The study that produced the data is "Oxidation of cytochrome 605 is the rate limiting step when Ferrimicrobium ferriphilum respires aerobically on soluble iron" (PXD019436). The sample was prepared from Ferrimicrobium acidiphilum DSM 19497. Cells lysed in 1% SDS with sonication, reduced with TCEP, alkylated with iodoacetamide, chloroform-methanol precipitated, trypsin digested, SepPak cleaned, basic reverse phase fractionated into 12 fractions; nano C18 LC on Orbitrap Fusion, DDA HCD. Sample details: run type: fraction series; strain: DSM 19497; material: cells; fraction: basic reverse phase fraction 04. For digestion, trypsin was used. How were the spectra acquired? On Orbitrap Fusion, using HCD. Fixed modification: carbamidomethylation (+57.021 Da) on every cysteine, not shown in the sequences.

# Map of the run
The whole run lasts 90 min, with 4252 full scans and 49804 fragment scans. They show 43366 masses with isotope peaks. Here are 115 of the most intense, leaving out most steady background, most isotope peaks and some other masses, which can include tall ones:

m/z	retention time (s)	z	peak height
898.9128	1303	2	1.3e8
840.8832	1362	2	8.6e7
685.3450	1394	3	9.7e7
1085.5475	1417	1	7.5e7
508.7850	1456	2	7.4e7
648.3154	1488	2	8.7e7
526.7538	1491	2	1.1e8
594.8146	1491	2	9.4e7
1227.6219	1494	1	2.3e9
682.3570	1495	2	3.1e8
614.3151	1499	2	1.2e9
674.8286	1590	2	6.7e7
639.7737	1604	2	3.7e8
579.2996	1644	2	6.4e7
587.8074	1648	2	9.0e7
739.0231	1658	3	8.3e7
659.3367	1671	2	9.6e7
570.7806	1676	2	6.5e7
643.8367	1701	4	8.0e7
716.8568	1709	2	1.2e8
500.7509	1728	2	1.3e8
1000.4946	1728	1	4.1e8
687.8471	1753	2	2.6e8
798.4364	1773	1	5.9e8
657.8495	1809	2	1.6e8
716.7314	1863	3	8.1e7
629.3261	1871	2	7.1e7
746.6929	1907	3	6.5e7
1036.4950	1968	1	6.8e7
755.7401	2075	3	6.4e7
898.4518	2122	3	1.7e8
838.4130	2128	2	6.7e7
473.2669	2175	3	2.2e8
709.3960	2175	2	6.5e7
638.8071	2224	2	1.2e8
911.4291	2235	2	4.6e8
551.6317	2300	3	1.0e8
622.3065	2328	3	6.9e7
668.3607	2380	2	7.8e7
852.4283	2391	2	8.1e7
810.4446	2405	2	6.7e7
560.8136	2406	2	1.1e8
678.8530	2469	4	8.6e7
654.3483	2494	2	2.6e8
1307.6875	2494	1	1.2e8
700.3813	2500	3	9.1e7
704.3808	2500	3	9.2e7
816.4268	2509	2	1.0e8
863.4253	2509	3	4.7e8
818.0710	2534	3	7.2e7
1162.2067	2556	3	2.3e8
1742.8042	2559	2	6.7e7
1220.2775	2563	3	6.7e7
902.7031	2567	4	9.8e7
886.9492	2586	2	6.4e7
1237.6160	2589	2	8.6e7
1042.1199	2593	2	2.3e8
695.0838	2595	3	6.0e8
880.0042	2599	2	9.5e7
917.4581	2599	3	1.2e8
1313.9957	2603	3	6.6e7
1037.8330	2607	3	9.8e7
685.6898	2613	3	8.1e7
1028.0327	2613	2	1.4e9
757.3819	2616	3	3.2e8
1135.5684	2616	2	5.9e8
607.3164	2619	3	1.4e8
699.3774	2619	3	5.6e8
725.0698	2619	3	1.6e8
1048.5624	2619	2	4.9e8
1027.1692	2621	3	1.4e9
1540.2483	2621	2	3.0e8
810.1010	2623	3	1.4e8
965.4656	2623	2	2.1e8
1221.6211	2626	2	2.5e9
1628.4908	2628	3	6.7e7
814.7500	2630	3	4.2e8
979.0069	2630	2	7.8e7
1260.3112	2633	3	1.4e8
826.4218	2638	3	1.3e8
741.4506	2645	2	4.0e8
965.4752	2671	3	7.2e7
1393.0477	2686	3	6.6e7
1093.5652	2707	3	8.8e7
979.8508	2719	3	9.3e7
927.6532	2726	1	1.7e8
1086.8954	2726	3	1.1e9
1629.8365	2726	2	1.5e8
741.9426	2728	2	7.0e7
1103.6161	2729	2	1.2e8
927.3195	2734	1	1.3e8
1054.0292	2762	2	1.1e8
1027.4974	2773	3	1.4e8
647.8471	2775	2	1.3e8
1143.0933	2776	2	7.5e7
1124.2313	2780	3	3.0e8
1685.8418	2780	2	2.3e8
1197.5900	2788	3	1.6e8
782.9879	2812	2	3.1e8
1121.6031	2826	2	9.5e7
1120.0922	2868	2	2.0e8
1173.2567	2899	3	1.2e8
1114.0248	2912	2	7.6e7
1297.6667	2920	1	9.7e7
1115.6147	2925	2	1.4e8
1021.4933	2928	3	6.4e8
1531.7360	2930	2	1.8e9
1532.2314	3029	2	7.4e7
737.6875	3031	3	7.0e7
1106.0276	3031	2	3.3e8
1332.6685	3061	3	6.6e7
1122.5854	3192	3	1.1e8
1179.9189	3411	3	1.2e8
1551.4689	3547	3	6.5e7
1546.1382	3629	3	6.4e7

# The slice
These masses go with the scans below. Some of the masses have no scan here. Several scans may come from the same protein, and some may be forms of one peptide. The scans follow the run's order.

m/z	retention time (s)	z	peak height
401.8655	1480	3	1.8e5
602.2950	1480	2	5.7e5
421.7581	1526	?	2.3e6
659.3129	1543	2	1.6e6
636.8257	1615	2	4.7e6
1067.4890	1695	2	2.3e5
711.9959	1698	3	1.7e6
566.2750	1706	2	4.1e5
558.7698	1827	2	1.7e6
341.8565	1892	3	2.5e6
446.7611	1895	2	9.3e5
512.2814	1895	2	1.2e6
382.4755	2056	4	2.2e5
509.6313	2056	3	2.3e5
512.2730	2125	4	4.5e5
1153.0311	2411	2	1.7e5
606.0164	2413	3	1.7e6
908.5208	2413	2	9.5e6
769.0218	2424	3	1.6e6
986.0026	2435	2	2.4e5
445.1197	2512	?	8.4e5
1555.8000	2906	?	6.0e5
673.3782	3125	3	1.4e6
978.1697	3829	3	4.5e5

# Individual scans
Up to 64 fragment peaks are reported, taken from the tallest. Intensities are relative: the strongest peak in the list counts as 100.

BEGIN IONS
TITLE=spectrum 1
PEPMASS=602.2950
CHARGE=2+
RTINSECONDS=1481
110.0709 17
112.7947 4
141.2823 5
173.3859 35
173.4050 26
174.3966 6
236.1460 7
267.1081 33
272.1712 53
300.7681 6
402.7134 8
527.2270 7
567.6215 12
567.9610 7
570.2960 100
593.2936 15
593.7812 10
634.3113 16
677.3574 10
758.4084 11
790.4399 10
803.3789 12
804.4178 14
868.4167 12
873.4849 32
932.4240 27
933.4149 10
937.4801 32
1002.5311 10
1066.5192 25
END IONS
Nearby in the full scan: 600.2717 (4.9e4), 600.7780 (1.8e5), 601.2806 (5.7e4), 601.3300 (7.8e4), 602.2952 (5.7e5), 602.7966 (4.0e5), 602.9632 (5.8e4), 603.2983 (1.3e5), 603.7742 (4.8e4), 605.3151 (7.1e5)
Likeliest peptide: HEM[Oxidation]LYIEPR, probability 99%
Source protein: Uncharacterized protein (FEAC_07690, A0A0D8FVN7)
Peak identities: 110.0709 [immonium H] | 267.1081 [b2] | 272.1712 [y2] | 527.2270 [b4] | 570.2960 [precursor-CH4SO++] | 593.2936 [precursor-H2O++] | 593.7812 [precursor-NH3++] | 677.3574 [y5] | 790.4399 [y6] | 803.3789 [b6] | 868.4167 [b7-CH4SO] | 873.4849 [y7-CH4SO] | 932.4240 [b7] | 937.4801 [y7] | 1066.5192 [y8]

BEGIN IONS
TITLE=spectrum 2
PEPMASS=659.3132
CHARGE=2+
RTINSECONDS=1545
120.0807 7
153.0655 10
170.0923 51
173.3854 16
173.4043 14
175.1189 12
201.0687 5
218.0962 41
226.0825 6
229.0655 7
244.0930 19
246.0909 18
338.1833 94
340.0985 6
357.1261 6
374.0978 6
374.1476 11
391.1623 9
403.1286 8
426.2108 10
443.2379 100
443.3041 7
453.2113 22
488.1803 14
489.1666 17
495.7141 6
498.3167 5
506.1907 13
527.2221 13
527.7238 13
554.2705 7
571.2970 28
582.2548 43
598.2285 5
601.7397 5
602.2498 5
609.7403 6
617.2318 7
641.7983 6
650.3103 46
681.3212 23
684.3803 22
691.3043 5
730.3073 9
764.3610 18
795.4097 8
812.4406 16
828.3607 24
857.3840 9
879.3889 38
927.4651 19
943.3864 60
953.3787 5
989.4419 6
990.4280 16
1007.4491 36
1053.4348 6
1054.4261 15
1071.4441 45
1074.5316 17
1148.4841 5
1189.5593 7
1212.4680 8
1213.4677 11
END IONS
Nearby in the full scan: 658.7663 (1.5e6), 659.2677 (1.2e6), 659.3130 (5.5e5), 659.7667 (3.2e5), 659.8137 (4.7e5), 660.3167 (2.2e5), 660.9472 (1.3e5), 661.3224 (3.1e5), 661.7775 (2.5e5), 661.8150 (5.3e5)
Likeliest peptide: QDFDQLQPGNR, probability 99%
Source protein: Cysteine--tRNA ligase (cysS2, A0A0D8FT03)
Peak identities: 120.0807 [immonium F] | 175.1189 [y1] | 226.0825 [b2-H2O] | 244.0930 [b2] | 391.1623 [b3] | 426.2108 [y4-NH3] | 443.2379 [y4] | 488.1803 [b4-H2O] | 489.1666 [b4-NH3] | 506.1907 [b4] | 554.2705 [y5-NH3] | 571.2970 [y5] | 650.3103 [precursor-H2O++] | 684.3803 [y6] | 730.3073 [b6-NH3] | 795.4097 [y7-NH3] | 812.4406 [y7] | 857.3840 [b7-H2O] | 927.4651 [y8] | 1074.5316 [y9] | 1189.5593 [y10]
Apparently also in the isolation window: NMQDM[Oxidation]VEDYR/2 at m/z 658.77, with 246.0909 [b2] | 338.1833 [y2] | 374.1476 [b3] | 453.2113 [y3] | 582.2548 [y4] | 681.3212 [y5] | 828.3607 [y6] | 943.3864 [y7] | 1071.4441 [y8]

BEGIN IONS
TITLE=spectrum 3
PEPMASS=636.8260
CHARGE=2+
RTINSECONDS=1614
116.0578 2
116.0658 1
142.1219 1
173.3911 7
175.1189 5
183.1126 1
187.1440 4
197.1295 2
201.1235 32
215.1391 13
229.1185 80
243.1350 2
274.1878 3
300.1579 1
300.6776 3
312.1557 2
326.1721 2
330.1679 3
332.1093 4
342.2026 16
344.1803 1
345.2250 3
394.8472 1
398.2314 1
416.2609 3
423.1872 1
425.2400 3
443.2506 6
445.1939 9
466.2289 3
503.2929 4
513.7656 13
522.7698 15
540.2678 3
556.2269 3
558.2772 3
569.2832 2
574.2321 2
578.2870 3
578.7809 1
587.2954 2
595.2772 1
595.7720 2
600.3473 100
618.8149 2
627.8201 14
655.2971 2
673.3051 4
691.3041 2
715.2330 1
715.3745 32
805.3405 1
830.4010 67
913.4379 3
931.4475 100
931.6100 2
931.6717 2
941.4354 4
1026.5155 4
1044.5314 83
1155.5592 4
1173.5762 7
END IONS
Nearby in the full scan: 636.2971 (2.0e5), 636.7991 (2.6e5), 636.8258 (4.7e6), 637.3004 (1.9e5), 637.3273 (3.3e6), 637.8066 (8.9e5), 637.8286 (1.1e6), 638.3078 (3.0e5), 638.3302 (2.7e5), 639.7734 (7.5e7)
Likeliest peptide: VELTDDPSAAVR, probability 99%
Source protein: Ornithine carbamoyltransferase (argF, A0A0D8FQV4)
Peak identities: 175.1189 [y1] | 187.1440 [int(LT-CO)] | 197.1295 [int(LT-H2O)] | 201.1235 [a2] | 215.1391 [int(LT)] | 229.1185 [b2] | 243.1350 [int(EL)] | 274.1878 [y2] | 300.6776 [y6++] | 312.1557 [int(LTD-H2O)] | 326.1721 [int(ELT-H2O)] | 330.1679 [int(LTD)] | 332.1093 [int(TDD)] | 342.2026 [b3] | 344.1803 [int(ELT)] | 345.2250 [y3] | 416.2609 [y4] | 425.2400 [b4-H2O] | 443.2506 [b4] | 445.1939 [int(LTDD)] | 466.2289 [y9++] | 503.2929 [y5] | 513.7656 [y10-H2O++] | 522.7698 [y10++] | 540.2678 [b5-H2O] | 558.2772 [b5] | 578.2870 [y11-H2O++] | 578.7809 [y11-NH3++] | 587.2954 [y11++] | 600.3473 [y6] | 627.8201 [precursor-H2O++] | 655.2971 [b6-H2O] | 673.3051 [b6] | 715.3745 [y7] | 830.4010 [y8] | 913.4379 [y9-H2O] | 931.4475 [y9] | 1026.5155 [y10-H2O] | 1044.5314 [y10] | 1155.5592 [y11-H2O] | 1173.5762 [y11]

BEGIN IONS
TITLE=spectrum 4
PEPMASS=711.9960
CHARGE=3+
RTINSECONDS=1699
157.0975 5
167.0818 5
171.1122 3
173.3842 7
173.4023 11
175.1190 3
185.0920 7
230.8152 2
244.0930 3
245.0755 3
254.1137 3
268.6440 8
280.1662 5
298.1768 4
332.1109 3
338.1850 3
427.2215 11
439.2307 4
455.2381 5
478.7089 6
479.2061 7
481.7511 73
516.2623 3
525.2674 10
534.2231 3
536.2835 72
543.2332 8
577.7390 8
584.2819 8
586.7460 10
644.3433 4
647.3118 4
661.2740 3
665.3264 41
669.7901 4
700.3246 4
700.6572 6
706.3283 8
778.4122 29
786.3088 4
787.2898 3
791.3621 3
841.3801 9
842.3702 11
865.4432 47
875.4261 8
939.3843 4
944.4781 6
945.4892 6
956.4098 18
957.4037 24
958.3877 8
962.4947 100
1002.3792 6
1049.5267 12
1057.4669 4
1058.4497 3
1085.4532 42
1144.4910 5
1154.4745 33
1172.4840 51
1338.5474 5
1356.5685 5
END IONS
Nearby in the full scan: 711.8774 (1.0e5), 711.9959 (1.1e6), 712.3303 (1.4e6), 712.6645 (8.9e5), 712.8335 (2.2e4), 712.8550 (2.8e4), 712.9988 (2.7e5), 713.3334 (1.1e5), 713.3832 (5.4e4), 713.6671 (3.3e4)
Likeliest peptide: AVFHEQ[Deamidated]EDQSPSLEPTYR, probability 85% or AVFHEQEDQ[Deamidated]SPSLEPTYR, probability 10%
Same sequence; the site is what is uncertain.
Source protein: Uncharacterized protein (FEAC_14840, A0A0D8FWP8)
Peak identities under the best match: 157.0975 [int(SP-CO)] | 167.0818 [int(SP-H2O)] | 171.1122 [b2] | 175.1190 [y1] | 185.0920 [int(SP)] | 244.0930 [int(DQ)] | 245.0755 [int(ED)] | 268.6440 [y4++] | 280.1662 [int(PSL-H2O)] | 298.1768 [int(PSL)] | 338.1850 [y2] | 427.2215 [int(PSLE)] | 439.2307 [y3] | 455.2381 [b4] | 479.2061 [b8++] | 481.7511 [y8++] | 516.2623 [y9-H2O++] | 525.2674 [y9++] | 534.2231 [b9-H2O++] | 536.2835 [y4] | 543.2332 [b9++] | 577.7390 [b10-H2O++] | 584.2819 [b5] | 586.7460 [b10++] | 647.3118 [y5-H2O] | 665.3264 [y5] | 669.7901 [b12-H2O++] | 706.3283 [precursor-NH3+++] | 778.4122 [y6] | 842.3702 [b7] | 865.4432 [y7] | 939.3843 [b8-H2O] | 944.4781 [y8-H2O] | 945.4892 [y8-H2O 13C] | 957.4037 [b8] | 962.4947 [y8] | 1049.5267 [y9] | 1085.4532 [b9] | 1144.4910 [a10] | 1154.4745 [b10-H2O] | 1172.4840 [b10] | 1338.5474 [b12-H2O] | 1356.5685 [b12]

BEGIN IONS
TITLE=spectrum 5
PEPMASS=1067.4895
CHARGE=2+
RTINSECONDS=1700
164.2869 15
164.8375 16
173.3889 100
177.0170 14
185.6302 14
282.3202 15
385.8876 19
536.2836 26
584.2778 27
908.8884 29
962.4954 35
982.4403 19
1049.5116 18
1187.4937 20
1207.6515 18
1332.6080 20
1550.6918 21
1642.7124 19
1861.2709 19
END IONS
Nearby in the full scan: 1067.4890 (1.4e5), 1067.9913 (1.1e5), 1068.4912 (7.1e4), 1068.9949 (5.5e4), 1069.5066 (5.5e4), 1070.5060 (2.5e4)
Likeliest peptide: AVFHEQ[Deamidated]EDQSPSLEPTYR, probability 50% or AVFHEQEDQ[Deamidated]SPSLEPTYR, probability 40%
Same sequence; the site is what is uncertain.
Source protein: Uncharacterized protein (FEAC_14840, A0A0D8FWP8)
Peak identities under the best match: 536.2836 [y4] | 584.2778 [b5] | 908.8884 [y15++] | 962.4954 [y8] | 982.4403 [y16++] | 1049.5116 [y9] | 1550.6918 [y13]

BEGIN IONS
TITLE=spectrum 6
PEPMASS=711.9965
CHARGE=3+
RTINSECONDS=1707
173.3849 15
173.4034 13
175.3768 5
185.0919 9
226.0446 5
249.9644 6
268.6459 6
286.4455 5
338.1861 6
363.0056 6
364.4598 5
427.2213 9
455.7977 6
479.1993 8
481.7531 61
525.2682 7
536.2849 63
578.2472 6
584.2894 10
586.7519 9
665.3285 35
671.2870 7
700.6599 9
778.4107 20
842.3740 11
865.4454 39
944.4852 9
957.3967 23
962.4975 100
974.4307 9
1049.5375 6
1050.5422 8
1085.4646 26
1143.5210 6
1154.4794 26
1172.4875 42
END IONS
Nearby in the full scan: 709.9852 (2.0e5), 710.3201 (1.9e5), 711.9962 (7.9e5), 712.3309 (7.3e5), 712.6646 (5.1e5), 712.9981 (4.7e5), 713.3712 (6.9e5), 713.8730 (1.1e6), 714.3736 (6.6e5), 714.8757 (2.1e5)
The same precursor as scan 4 and at about the same time. The peaks in common include scan 4's y4++, y5, y6, y7, y8, y8++, y9 and y9++.
Likeliest peptide: AVFHEQ[Deamidated]EDQSPSLEPTYR, probability 95%
Source protein: Uncharacterized protein (FEAC_14840, A0A0D8FWP8)
Peak identities: 185.0919 [int(SP)] | 268.6459 [y4++] | 338.1861 [y2] | 427.2213 [int(PSLE)] | 479.1993 [b8++] | 481.7531 [y8++] | 525.2682 [y9++] | 536.2849 [y4] | 584.2894 [b5] | 586.7519 [b10++] | 665.3285 [y5] | 778.4107 [y6] | 842.3740 [b7] | 865.4454 [y7] | 944.4852 [y8-H2O] | 957.3967 [b8] | 962.4975 [y8] | 1049.5375 [y9] | 1050.5422 [y9 13C] | 1085.4646 [b9] | 1154.4794 [b10-H2O] | 1172.4875 [b10]

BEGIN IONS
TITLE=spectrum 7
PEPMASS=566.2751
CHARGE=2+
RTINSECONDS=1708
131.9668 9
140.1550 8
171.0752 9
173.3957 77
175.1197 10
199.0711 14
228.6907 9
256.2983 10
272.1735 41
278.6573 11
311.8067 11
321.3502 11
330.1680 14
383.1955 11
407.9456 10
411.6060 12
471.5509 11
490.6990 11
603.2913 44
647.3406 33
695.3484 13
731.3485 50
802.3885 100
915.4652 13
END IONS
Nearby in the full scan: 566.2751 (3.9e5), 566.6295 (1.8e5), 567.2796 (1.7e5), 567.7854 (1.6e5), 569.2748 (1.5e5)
Likeliest peptide: ESIAQW[Oxidation]EPR, probability 75%
Source protein: 25-like lysozyme (FEAC_09180, A0A0D8FVT8), if the peptide is right
Peak identities: 175.1197 [y1] | 199.0711 [b2-H2O] | 272.1735 [y2] | 330.1680 [b3] | 383.1955 [b4-H2O] | 603.2913 [y4] | 802.3885 [y6] | 915.4652 [y7]

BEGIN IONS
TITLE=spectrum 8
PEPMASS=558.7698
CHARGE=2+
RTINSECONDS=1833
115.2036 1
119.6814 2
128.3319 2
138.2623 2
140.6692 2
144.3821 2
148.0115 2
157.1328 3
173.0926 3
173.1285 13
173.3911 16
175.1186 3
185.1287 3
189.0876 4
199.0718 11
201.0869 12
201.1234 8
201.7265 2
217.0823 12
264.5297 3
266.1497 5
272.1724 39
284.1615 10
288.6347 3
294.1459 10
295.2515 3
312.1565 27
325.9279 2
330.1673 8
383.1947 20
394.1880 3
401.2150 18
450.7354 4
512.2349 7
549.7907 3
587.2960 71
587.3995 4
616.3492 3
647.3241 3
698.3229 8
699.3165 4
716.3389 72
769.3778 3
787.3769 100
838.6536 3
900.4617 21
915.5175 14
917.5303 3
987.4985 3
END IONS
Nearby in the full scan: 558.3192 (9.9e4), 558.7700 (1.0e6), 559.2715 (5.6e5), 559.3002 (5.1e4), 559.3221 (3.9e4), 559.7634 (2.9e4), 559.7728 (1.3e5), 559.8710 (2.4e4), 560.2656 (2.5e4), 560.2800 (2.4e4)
Likeliest peptide: ESIAQ[Deamidated]WEPR, probability 99%
Source protein: 25-like lysozyme (FEAC_09180, A0A0D8FVT8)
Peak identities: 157.1328 [int(IA-CO)] | 173.0926 [int(AQ[Deamidated]-CO)] | 173.1285 [int(SI-CO)] | 175.1186 [y1] | 185.1287 [int(IA)] | 189.0876 [a2] | 199.0718 [b2-H2O] | 201.0869 [int(AQ[Deamidated])] | 201.1234 [int(SI)] | 217.0823 [b2] | 272.1724 [y2] | 312.1565 [b3-H2O] | 330.1673 [b3] | 383.1947 [b4-H2O] | 394.1880 [y6++] | 401.2150 [y3] | 450.7354 [y7++] | 512.2349 [b5-H2O] | 587.2960 [y4] | 698.3229 [b6-H2O] | 699.3165 [y5-NH3] | 716.3389 [b6] | 787.3769 [y6] | 900.4617 [y7] | 987.4985 [y8]

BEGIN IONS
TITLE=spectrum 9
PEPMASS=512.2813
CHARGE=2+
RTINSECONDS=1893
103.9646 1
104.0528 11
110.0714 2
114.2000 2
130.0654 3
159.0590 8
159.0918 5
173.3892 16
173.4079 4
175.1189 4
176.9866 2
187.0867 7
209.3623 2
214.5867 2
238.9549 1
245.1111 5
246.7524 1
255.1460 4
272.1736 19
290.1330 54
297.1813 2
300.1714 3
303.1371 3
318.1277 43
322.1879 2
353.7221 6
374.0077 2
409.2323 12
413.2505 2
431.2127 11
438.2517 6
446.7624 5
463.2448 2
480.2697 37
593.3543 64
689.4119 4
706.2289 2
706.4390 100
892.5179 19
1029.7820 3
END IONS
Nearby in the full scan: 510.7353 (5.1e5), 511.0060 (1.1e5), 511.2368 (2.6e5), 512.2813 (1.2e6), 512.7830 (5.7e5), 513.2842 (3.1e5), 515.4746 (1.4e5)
Likeliest peptide: MWLLAHPR, probability 99%
Source protein: Integrase core domain protein (FEAC_30040, A0A0D8FQ37)
Peak identities: 104.0528 [immonium M] | 110.0714 [immonium H] | 159.0918 [immonium W] | 175.1189 [y1] | 255.1460 [y2-NH3] | 272.1736 [y2] | 290.1330 [a2] | 297.1813 [y5++] | 300.1714 [int(WL)] | 318.1277 [b2] | 322.1879 [int(LAH)] | 353.7221 [y6++] | 409.2323 [y3] | 431.2127 [b3] | 438.2517 [y7-NH3++] | 446.7624 [y7++] | 463.2448 [y4-NH3] | 480.2697 [y4] | 593.3543 [y5] | 689.4119 [y6-NH3] | 706.4390 [y6] | 892.5179 [y7]

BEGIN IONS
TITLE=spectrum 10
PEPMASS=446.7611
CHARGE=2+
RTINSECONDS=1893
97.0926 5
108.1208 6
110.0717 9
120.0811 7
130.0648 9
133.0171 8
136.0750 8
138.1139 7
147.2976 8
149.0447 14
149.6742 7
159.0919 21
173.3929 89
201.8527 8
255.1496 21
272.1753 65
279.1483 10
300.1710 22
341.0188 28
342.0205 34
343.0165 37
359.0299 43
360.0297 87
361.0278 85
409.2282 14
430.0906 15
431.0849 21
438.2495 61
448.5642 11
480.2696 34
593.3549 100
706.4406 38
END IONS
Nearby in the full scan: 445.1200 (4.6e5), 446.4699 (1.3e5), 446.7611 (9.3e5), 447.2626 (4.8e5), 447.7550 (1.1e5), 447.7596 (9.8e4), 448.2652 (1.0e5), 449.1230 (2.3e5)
Against scan 9, the neutral mass is about 131.04 Da lighter. The two peak together, so the shorter may have broken off the longer in the ion source. The peaks in common include scan 9's y2, y3, y4, y5 and y6. Moved by the same mass: scan 9's b3 to 300.1710 (b2 here).
Likeliest peptide: WLLAHPR, probability 99%
Source protein: Integrase core domain protein (FEAC_30040, A0A0D8FQ37)
Peak identities: 110.0717 [immonium H] | 159.0919 [immonium W] | 255.1496 [y2-NH3] | 272.1753 [y2] | 300.1710 [b2] | 409.2282 [y3] | 438.2495 [precursor-NH3++] | 480.2696 [y4] | 593.3549 [y5] | 706.4406 [y6]

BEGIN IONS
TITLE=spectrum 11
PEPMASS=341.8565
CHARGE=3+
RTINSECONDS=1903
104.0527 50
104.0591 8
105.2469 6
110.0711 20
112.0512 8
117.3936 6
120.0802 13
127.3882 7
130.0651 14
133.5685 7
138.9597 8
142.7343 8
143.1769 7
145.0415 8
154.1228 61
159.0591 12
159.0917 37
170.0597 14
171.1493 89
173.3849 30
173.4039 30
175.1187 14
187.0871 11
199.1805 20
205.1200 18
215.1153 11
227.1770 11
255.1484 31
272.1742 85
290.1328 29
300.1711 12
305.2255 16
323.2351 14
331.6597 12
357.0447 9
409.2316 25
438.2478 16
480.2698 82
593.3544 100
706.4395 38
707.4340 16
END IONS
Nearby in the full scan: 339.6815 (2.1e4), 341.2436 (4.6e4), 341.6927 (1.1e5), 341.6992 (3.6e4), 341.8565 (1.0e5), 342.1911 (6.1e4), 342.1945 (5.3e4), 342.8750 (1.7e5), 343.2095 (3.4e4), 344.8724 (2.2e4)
The same neutral mass as scan 9, in a different charge state and at about the same time. Shared peaks include scan 9's y1, y2, y3, y4, y5 and y6.
Likeliest peptide: MWLLAHPR, probability 99%
Source protein: Integrase core domain protein (FEAC_30040, A0A0D8FQ37)
Peak identities: 104.0527 [immonium M] | 110.0711 [immonium H] | 159.0917 [immonium W] | 175.1187 [y1] | 199.1805 [int(LL-CO)] | 205.1200 [y3++] | 227.1770 [int(LL)] | 255.1484 [y2-NH3] | 272.1742 [y2] | 290.1328 [a2] | 300.1711 [int(WL)] | 409.2316 [y3] | 438.2478 [y7-NH3++] | 480.2698 [y4] | 593.3544 [y5] | 706.4395 [y6]

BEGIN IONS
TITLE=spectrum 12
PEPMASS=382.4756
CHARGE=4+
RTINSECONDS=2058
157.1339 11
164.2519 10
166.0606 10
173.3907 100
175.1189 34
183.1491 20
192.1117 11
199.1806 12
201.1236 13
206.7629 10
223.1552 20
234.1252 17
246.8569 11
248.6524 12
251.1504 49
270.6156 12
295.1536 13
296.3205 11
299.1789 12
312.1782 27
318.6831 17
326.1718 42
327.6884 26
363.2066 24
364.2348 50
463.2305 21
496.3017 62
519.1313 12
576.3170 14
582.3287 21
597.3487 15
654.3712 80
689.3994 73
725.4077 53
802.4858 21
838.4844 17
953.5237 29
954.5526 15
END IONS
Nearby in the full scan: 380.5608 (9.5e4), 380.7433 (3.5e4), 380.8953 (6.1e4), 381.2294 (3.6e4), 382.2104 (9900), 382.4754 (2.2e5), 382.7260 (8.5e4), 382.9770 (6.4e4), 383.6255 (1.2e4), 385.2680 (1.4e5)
Likeliest peptide: LLHPLDLAGTLAHR, probability 95%
Source protein: Uncharacterized protein (FEAC_14840, A0A0D8FWP8)
Peak identities: 175.1189 [y1] | 192.1117 [y3++] | 199.1806 [a2] | 223.1552 [int(LH-CO)] | 248.6524 [y4++] | 251.1504 [int(LH)] | 295.1536 [y2-NH3] | 299.1789 [y5++] | 312.1782 [y2] | 318.6831 [y6-H2O++] | 326.1718 [int(PLD)] | 327.6884 [y6++] | 363.2066 [y7++] | 364.2348 [b3] | 463.2305 [int(HPLD)] | 496.3017 [y4] | 582.3287 [y11++] | 597.3487 [y5] | 654.3712 [y6] | 689.3994 [b6] | 725.4077 [y7] | 802.4858 [b7] | 838.4844 [y8] | 953.5237 [y9]

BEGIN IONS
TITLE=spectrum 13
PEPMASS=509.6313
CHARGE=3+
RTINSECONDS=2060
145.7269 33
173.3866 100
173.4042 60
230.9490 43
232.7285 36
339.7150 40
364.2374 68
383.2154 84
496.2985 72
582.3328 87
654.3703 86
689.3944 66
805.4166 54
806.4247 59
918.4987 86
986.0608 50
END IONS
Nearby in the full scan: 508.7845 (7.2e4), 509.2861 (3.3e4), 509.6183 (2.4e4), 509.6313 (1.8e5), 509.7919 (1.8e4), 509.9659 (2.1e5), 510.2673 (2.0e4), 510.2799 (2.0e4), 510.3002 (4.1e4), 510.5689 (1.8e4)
Same neutral mass as scan 12, in a different charge state and at about the same time. Shared peaks include that scan's b3, b6, y4, y6 and y11++.
Likeliest peptide: LLHPLDLAGTLAHR, probability 90%
Source protein: Uncharacterized protein (FEAC_14840, A0A0D8FWP8)
Peak identities: 364.2374 [b3] | 383.2154 [y3] | 496.2985 [y4] | 582.3328 [y11++] | 654.3703 [y6] | 689.3944 [b6]

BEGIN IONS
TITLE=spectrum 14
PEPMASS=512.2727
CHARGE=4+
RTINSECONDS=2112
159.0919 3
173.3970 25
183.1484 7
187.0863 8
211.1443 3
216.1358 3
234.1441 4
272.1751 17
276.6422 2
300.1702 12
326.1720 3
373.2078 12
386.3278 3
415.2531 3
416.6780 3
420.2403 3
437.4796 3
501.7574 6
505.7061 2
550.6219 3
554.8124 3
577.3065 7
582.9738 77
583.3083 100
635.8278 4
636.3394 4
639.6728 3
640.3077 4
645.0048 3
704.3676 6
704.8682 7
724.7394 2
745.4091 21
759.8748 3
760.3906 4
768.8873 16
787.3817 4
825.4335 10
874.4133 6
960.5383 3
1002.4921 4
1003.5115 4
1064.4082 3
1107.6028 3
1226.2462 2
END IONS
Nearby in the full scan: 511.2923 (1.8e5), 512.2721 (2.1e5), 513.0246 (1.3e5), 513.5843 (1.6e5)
Likeliest peptide: LWPIEHYFSKPQ[Deamidated]VSVSK, probability 95%
Source protein: Uncharacterized protein (FEAC_14840, A0A0D8FWP8)
Peak identities: 159.0919 [immonium W] | 183.1484 [int(PI-CO)] | 211.1443 [int(PI)] | 216.1358 [y2-H2O] | 234.1441 [y2] | 272.1751 [a2] | 300.1702 [b2] | 326.1720 [int(PQ[Deamidated]V)] | 373.2078 [y7++] | 420.2403 [y4] | 437.4796 [y15++++] | 550.6219 [y14+++] | 582.9738 [y15+++] | 583.3083 [y15+++ 13C] | 640.3077 [int(PIEHY)] | 645.0048 [y16+++] | 704.3676 [y12++] | 704.8682 [y12++ 13C] | 745.4091 [y7] | 759.8748 [y13-H2O++] | 768.8873 [y13++] | 787.3817 [int(PIEHYF)] | 825.4335 [y14++] | 960.5383 [y9] | 1107.6028 [y10]

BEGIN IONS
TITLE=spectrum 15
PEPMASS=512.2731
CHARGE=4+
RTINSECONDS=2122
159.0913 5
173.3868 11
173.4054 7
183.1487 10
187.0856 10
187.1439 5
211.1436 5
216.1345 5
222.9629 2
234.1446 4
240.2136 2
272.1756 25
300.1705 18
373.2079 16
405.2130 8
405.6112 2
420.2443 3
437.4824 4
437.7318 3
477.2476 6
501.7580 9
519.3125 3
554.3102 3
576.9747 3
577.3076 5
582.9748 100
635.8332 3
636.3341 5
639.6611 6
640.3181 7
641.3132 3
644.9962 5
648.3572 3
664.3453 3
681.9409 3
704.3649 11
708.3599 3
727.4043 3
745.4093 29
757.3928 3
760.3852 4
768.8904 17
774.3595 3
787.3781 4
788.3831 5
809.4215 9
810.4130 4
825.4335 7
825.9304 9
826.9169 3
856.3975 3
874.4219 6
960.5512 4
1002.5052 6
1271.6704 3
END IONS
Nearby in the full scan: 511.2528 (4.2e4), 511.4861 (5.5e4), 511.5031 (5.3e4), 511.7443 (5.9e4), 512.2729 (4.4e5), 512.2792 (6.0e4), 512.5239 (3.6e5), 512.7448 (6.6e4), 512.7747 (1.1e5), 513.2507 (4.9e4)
Same precursor as scan 14 and at about the same time. Recurring here: that scan's y7++, y9, y12++, y13++, y14++, y15+++, y15++++ and y16+++.
Likeliest peptide: LWPIEHYFSKPQ[Deamidated]VSVSK, probability 99%
Source protein: Uncharacterized protein (FEAC_14840, A0A0D8FWP8)
Peak identities: 159.0913 [immonium W] | 183.1487 [int(PI-CO)] | 211.1436 [int(PI)] | 216.1345 [y2-H2O] | 234.1446 [y2] | 272.1756 [a2] | 300.1705 [b2] | 373.2079 [y7++] | 420.2443 [y4] | 437.4824 [y15++++] | 437.7318 [y15++++ 13C] | 477.2476 [int(PIEH)] | 519.3125 [y5] | 554.3102 [y10++] | 582.9748 [y15+++] | 635.8332 [y11++] | 636.3341 [y11++ 13C] | 644.9962 [y16+++] | 648.3572 [y6] | 704.3649 [y12++] | 727.4043 [y7-H2O] | 745.4093 [y7] | 760.3852 [y13-NH3++] | 768.8904 [y13++] | 787.3781 [int(PIEHYF)] | 825.4335 [y14++] | 825.9304 [y14++ 13C] | 960.5512 [y9]

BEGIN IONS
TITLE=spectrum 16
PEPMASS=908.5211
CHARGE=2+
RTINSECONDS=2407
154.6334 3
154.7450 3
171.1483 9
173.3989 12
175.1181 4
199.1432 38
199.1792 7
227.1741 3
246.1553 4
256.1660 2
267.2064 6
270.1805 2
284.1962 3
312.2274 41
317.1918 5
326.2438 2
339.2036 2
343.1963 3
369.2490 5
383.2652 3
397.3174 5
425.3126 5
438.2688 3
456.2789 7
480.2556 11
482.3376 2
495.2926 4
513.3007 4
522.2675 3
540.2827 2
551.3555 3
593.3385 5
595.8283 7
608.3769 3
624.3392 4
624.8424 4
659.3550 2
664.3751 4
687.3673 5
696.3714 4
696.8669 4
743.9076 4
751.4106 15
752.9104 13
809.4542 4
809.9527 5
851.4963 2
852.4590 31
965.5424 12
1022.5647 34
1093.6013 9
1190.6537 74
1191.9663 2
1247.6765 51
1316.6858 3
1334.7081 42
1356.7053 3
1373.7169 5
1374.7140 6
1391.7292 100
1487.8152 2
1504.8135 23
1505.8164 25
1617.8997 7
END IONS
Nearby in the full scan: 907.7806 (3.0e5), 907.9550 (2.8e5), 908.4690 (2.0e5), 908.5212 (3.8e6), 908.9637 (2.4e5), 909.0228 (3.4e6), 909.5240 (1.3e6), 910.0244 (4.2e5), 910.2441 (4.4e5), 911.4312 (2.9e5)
Likeliest peptide: VVIIGSGPAGLTSAIYAAR, probability 99%
Source protein: Thioredoxin reductase (trxB, A0A0D8FW26)
Peak identities: 171.1483 [a2] | 175.1181 [y1] | 199.1432 [b2] | 199.1792 [int(II-CO)] | 227.1741 [int(II)] | 246.1553 [y2] | 284.1962 [int(IIG)] | 312.2274 [b3] | 317.1918 [y3] | 326.2438 [int(VII)] | 339.2036 [int(PAGL)] | 343.1963 [int(AGLT)] | 383.2652 [int(VIIG)] | 397.3174 [a4] | 425.3126 [b4] | 480.2556 [y4] | 482.3376 [b5] | 551.3555 [b6-H2O] | 593.3385 [y5] | 595.8283 [y12++] | 608.3769 [b7-H2O] | 624.3392 [y13++] | 624.8424 [y13++ 13C] | 664.3751 [y6] | 687.3673 [y15-H2O++] | 696.3714 [y15++] | 696.8669 [y15++ 13C] | 743.9076 [y16-H2O++] | 751.4106 [y7] | 752.9104 [y16++] | 809.4542 [y17++] | 809.9527 [y17++ 13C] | 851.4963 [b10] | 852.4590 [y8] | 965.5424 [y9] | 1022.5647 [y10] | 1093.6013 [y11] | 1190.6537 [y12] | 1247.6765 [y13] | 1316.6858 [y14-H2O] | 1334.7081 [y14] | 1373.7169 [y15-H2O] | 1374.7140 [y15-NH3] | 1391.7292 [y15] | 1504.8135 [y16] | 1505.8164 [y16 13C] | 1617.8997 [y17]

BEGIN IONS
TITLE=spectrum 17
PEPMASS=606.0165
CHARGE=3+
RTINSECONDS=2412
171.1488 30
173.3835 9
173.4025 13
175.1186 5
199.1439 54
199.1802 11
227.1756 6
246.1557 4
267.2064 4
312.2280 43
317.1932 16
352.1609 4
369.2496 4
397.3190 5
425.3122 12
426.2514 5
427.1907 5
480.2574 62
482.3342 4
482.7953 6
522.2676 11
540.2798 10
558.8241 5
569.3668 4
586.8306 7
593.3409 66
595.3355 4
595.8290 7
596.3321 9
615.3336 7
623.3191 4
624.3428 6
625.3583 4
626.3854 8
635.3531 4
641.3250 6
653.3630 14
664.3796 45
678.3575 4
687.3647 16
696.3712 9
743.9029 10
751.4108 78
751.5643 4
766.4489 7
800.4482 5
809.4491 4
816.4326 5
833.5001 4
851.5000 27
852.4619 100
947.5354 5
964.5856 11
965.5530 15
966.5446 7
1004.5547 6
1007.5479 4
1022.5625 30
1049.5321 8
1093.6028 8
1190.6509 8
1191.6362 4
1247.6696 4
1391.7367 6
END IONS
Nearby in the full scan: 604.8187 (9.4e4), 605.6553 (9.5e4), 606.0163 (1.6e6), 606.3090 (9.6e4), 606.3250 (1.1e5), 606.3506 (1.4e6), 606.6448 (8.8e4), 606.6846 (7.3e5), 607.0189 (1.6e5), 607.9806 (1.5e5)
Same neutral mass as scan 16, at another charge and at about the same time. Recurring here: scan 16's y11, y12, y12++, y13, y13++, y15, y15++ and y17++.
Likeliest peptide: VVIIGSGPAGLTSAIYAAR, probability 99%
Source protein: Thioredoxin reductase (trxB, A0A0D8FW26)
Peak identities: 171.1488 [a2] | 175.1186 [y1] | 199.1439 [b2] | 199.1802 [int(II-CO)] | 227.1756 [int(II)] | 246.1557 [y2] | 312.2280 [b3] | 317.1932 [y3] | 397.3190 [a4] | 425.3122 [b4] | 480.2574 [y4] | 482.3342 [b5] | 569.3668 [b6] | 586.8306 [y12-H2O++] | 593.3409 [y5] | 595.8290 [y12++] | 596.3321 [y12++ 13C] | 615.3336 [y13-H2O++] | 624.3428 [y13++] | 626.3854 [b7] | 664.3796 [y6] | 687.3647 [y15-H2O++] | 696.3712 [y15++] | 743.9029 [y16-H2O++] | 751.4108 [y7] | 800.4482 [y17-H2O++] | 809.4491 [y17++] | 833.5001 [b10-H2O] | 851.5000 [b10] | 852.4619 [y8] | 947.5354 [y9-H2O] | 964.5856 [b11] | 965.5530 [y9] | 1004.5547 [y10-H2O] | 1022.5625 [y10] | 1093.6028 [y11] | 1190.6509 [y12] | 1247.6696 [y13] | 1391.7367 [y15]

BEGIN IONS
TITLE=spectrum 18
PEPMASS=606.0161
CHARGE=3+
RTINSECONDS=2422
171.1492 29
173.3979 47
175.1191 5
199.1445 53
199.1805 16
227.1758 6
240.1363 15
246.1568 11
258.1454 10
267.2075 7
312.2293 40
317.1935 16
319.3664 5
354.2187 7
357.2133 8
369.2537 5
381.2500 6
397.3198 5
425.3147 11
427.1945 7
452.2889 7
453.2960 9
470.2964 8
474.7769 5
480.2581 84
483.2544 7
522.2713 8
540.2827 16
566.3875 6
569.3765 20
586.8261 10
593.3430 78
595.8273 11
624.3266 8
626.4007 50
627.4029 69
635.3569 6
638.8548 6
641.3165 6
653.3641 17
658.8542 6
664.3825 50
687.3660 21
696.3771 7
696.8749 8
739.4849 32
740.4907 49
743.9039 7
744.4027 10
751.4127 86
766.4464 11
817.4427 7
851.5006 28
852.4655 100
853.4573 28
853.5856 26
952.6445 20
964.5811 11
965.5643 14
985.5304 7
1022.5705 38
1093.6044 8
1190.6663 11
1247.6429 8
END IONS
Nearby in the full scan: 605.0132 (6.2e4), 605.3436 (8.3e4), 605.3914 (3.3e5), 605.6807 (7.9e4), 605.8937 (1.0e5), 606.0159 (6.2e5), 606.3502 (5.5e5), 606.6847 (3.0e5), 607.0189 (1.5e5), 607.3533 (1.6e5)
The same neutral mass as scan 16, at another charge and at about the same time. Recurring here: scan 16's y6, y7, y8, y10, y11, y12, y12++ and y15++.
Likeliest peptide: VVIIGSGPAGLTSAIYAAR, probability 99%
Source protein: Thioredoxin reductase (trxB, A0A0D8FW26)
Peak identities: 171.1492 [a2] | 175.1191 [y1] | 199.1445 [b2] | 199.1805 [int(II-CO)] | 227.1758 [int(II)] | 240.1363 [int(IGS-H2O)] | 246.1568 [y2] | 258.1454 [int(IGS)] | 312.2293 [b3] | 317.1935 [y3] | 397.3198 [a4] | 425.3147 [b4] | 480.2581 [y4] | 569.3765 [b6] | 586.8261 [y12-H2O++] | 593.3430 [y5] | 595.8273 [y12++] | 658.8542 [y14-H2O++] | 664.3825 [y6] | 687.3660 [y15-H2O++] | 696.3771 [y15++] | 696.8749 [y15++ 13C] | 743.9039 [y16-H2O++] | 744.4027 [y16-NH3++] | 751.4127 [y7] | 851.5006 [b10] | 852.4655 [y8] | 964.5811 [b11] | 1022.5705 [y10] | 1093.6044 [y11] | 1190.6663 [y12]

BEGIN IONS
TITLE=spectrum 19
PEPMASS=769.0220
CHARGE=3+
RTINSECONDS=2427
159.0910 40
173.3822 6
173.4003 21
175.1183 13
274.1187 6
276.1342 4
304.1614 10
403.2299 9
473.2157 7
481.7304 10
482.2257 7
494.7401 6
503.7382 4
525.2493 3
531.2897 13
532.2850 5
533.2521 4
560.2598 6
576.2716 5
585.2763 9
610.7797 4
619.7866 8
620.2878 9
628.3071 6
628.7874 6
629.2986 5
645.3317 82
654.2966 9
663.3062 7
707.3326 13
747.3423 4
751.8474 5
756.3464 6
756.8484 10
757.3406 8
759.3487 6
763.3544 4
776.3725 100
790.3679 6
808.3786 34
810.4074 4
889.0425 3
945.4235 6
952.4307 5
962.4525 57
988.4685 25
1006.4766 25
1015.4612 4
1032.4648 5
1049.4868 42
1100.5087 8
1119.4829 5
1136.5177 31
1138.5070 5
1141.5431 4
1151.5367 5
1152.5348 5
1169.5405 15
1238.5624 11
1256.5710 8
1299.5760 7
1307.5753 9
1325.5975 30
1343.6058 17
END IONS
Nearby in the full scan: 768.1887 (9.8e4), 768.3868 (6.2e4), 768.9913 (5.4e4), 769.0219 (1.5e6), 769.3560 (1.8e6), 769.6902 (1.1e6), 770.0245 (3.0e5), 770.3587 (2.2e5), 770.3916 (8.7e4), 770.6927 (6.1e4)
Likeliest peptide: FQFHFTPTYSSWMNQVER, probability 99%
Source protein: Integrase core domain protein (FEAC_30040, A0A0D8FQ37)
Peak identities: 159.0910 [immonium W] | 175.1183 [y1] | 274.1187 [int(SW)] | 276.1342 [b2] | 304.1614 [y2] | 403.2299 [y3] | 473.2157 [y7-NH3++] | 481.7304 [y7++] | 494.7401 [b8-H2O++] | 503.7382 [b8++] | 525.2493 [y8++] | 531.2897 [y4] | 533.2521 [int(FHFT)] | 560.2598 [b4] | 576.2716 [b9-H2O++] | 585.2763 [b9++] | 619.7866 [b10-H2O++] | 620.2878 [b10-H2O++ 13C] | 628.3071 [y5-NH3] | 628.7874 [b10++] | 645.3317 [y5] | 663.3062 [b11-H2O++] | 707.3326 [b5] | 756.3464 [b12-H2O++] | 756.8484 [b12-H2O++ 13C] | 759.3487 [y6-NH3] | 763.3544 [precursor-NH3+++] | 776.3725 [y6] | 790.3679 [b6-H2O] | 808.3786 [b6] | 945.4235 [y7-NH3] | 962.4525 [y7] | 988.4685 [b8-H2O] | 1006.4766 [b8] | 1015.4612 [y16++] | 1032.4648 [y8-NH3] | 1049.4868 [y8] | 1119.4829 [y9-NH3] | 1136.5177 [y9] | 1141.5431 [a9] | 1151.5367 [b9-H2O] | 1152.5348 [b9-H2O 13C] | 1169.5405 [b9] | 1238.5624 [b10-H2O] | 1256.5710 [b10] | 1299.5760 [y10] | 1325.5975 [b11-H2O] | 1343.6058 [b11]

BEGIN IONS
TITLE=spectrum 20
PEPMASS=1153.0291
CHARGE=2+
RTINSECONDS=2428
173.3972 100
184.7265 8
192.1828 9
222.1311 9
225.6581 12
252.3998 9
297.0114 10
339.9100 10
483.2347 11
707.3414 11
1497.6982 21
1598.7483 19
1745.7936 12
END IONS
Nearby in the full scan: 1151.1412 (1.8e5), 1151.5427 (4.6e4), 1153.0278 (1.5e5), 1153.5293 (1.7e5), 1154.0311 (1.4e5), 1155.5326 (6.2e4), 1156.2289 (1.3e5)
Likeliest peptide: FQFHFTPTYSSWMNQVER, probability 60%
Source protein: Integrase core domain protein (FEAC_30040, A0A0D8FQ37), if the peptide is right
Peak identities: 483.2347 [int(HFTP)] | 707.3414 [b5] | 1497.6982 [y12] | 1598.7483 [y13] | 1745.7936 [y14]

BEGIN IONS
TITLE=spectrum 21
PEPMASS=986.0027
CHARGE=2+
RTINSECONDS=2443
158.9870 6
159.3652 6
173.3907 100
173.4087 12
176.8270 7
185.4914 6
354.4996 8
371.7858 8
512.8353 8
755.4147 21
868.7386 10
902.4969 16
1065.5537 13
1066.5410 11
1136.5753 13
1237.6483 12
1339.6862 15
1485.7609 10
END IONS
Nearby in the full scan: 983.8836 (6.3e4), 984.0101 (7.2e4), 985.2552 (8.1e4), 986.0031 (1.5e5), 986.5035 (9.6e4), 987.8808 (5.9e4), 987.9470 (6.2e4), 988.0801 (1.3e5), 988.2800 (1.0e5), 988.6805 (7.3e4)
Likeliest peptide: ATIEAFTTAYFGPNIQAR, probability 90%
Source protein: Phenylalanine--tRNA ligase alpha subunit (pheS, A0A0D8FTR1)
Peak identities: 755.4147 [y7] | 902.4969 [y8] | 1065.5537 [y9] | 1136.5753 [y10] | 1237.6483 [y11] | 1485.7609 [y13]

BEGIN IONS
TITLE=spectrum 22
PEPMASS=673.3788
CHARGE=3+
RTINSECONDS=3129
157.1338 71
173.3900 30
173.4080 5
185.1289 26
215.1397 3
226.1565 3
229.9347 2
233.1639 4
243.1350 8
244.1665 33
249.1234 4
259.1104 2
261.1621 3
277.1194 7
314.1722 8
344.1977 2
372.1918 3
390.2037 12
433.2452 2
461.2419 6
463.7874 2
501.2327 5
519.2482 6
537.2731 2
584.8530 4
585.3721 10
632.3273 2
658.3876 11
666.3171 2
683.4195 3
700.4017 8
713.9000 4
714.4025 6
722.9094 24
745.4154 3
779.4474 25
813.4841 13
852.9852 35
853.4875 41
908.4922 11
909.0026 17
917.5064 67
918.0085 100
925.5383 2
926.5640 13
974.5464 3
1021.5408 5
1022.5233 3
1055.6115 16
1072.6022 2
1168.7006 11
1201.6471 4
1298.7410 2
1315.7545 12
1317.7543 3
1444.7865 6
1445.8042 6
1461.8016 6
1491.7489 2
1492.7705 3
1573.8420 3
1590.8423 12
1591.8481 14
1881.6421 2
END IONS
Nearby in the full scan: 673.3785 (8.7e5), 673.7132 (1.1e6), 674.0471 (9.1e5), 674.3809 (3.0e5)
Likeliest peptide: AIEFIEFLEIIDKNVPK, probability 99%
Source protein: Integrase core domain protein (FEAC_30040, A0A0D8FQ37)
Peak identities: 157.1338 [a2] | 185.1289 [b2] | 215.1397 [int(IE-CO)] | 226.1565 [y2-H2O] | 233.1639 [int(FI-CO)] | 243.1350 [int(IE)] | 244.1665 [y2] | 249.1234 [int(EF-CO)] | 259.1104 [int(EF-H2O)] | 261.1621 [int(FI)] | 277.1194 [int(EF)] | 314.1722 [b3] | 372.1918 [int(IEF-H2O)] | 390.2037 [int(IEF)] | 433.2452 [a4] | 461.2419 [b4] | 463.7874 [y8++] | 519.2482 [int(EFIE)] | 537.2731 [int(FIEF)] | 584.8530 [y10++] | 585.3721 [y5] | 658.3876 [y11++] | 700.4017 [y6] | 713.9000 [y12-H2O++] | 714.4025 [y12-NH3++] | 722.9094 [y12++] | 779.4474 [y13++] | 813.4841 [y7] | 852.9852 [y14++] | 853.4875 [y14++ 13C] | 908.4922 [y15-H2O++] | 909.0026 [y15-NH3++] | 917.5064 [y15++] | 918.0085 [y15++ 13C] | 926.5640 [y8] | 1055.6115 [y9] | 1168.7006 [y10] | 1298.7410 [y11-NH3] | 1315.7545 [y11]

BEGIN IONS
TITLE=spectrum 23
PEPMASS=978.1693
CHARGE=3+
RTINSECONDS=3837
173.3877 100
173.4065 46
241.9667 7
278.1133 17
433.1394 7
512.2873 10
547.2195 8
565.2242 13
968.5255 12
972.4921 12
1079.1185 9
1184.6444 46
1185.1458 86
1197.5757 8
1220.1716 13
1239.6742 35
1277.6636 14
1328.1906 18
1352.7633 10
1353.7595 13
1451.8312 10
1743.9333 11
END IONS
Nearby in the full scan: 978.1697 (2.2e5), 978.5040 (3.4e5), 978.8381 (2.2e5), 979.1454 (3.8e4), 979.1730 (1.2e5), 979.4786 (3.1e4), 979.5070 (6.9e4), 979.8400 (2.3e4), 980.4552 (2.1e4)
Likeliest peptide: YNTDAPDSVLLYEVLGTLEDVLHLSR, probability 90%
Source protein: Uncharacterized protein (FEAC_14840, A0A0D8FWP8)
Peak identities: 278.1133 [b2] | 512.2873 [y4] | 547.2195 [b5-H2O] | 565.2242 [b5] | 968.5255 [y8] | 972.4921 [precursor-NH3+++] | 1184.6444 [y21++] | 1185.1458 [y21++ 13C] | 1220.1716 [y22++] | 1239.6742 [y11] | 1277.6636 [y23++] | 1328.1906 [y24++] | 1352.7633 [y12] | 1353.7595 [y12 13C] | 1451.8312 [y13] | 1743.9333 [y15]

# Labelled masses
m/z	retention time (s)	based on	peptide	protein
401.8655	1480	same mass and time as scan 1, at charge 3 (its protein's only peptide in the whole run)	HEM[Oxidation]LYIEPR	Uncharacterized protein (A0A0D8FVN7) (rests on one peptide)
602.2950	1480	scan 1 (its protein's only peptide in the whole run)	HEM[Oxidation]LYIEPR	Uncharacterized protein (A0A0D8FVN7) (rests on one peptide)
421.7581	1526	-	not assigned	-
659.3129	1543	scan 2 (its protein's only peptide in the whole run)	QDFDQLQPGNR	cysS2 (rests on one peptide)
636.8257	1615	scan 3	VELTDDPSAAVR	argF
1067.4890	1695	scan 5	AVFHEQ[Deamidated]EDQSPSLEPTYR (site uncertain)	Uncharacterized protein (A0A0D8FWP8)
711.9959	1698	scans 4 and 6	AVFHEQ[Deamidated]EDQSPSLEPTYR	Uncharacterized protein (A0A0D8FWP8)
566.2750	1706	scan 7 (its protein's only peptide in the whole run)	ESIAQW[Oxidation]EPR (uncertain)	25-like lysozyme (A0A0D8FVT8), if the peptide is right (rests on one peptide)
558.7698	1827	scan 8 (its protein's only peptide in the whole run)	ESIAQ[Deamidated]WEPR	25-like lysozyme (A0A0D8FVT8) (rests on one peptide)
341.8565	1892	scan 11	MWLLAHPR	Integrase core domain protein (A0A0D8FQ37)
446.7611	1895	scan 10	WLLAHPR	Integrase core domain protein (A0A0D8FQ37)
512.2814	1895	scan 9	MWLLAHPR	Integrase core domain protein (A0A0D8FQ37)
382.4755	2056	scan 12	LLHPLDLAGTLAHR	Uncharacterized protein (A0A0D8FWP8)
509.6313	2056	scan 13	LLHPLDLAGTLAHR	Uncharacterized protein (A0A0D8FWP8)
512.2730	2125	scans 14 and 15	LWPIEHYFSKPQ[Deamidated]VSVSK	Uncharacterized protein (A0A0D8FWP8)
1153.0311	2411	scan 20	FQFHFTPTYSSWMNQVER (uncertain)	Integrase core domain protein (A0A0D8FQ37), if the peptide is right
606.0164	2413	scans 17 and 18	VVIIGSGPAGLTSAIYAAR	trxB
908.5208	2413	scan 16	VVIIGSGPAGLTSAIYAAR	trxB
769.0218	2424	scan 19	FQFHFTPTYSSWMNQVER	Integrase core domain protein (A0A0D8FQ37)
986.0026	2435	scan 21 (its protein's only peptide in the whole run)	ATIEAFTTAYFGPNIQAR	pheS (rests on one peptide)
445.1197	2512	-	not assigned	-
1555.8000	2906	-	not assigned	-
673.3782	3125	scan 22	AIEFIEFLEIIDKNVPK	Integrase core domain protein (A0A0D8FQ37)
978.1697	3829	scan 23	YNTDAPDSVLLYEVLGTLEDVLHLSR	Uncharacterized protein (A0A0D8FWP8)

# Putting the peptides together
- Scans 4, 5, 6, 12, 13, 14, 15 and 23: 4 peptides of Uncharacterized protein (FEAC_14840, A0A0D8FWP8). These scans cover residues 42-55, 109-125, 222-239 and 256-281 of its 309 residues.
- Scans 9, 10, 11, 19 and 22: 4 peptides of Integrase core domain protein (FEAC_30040, A0A0D8FQ37). These scans cover residues 259-275 and 296-321 of its 387 residues. Scan 20 may belong here too.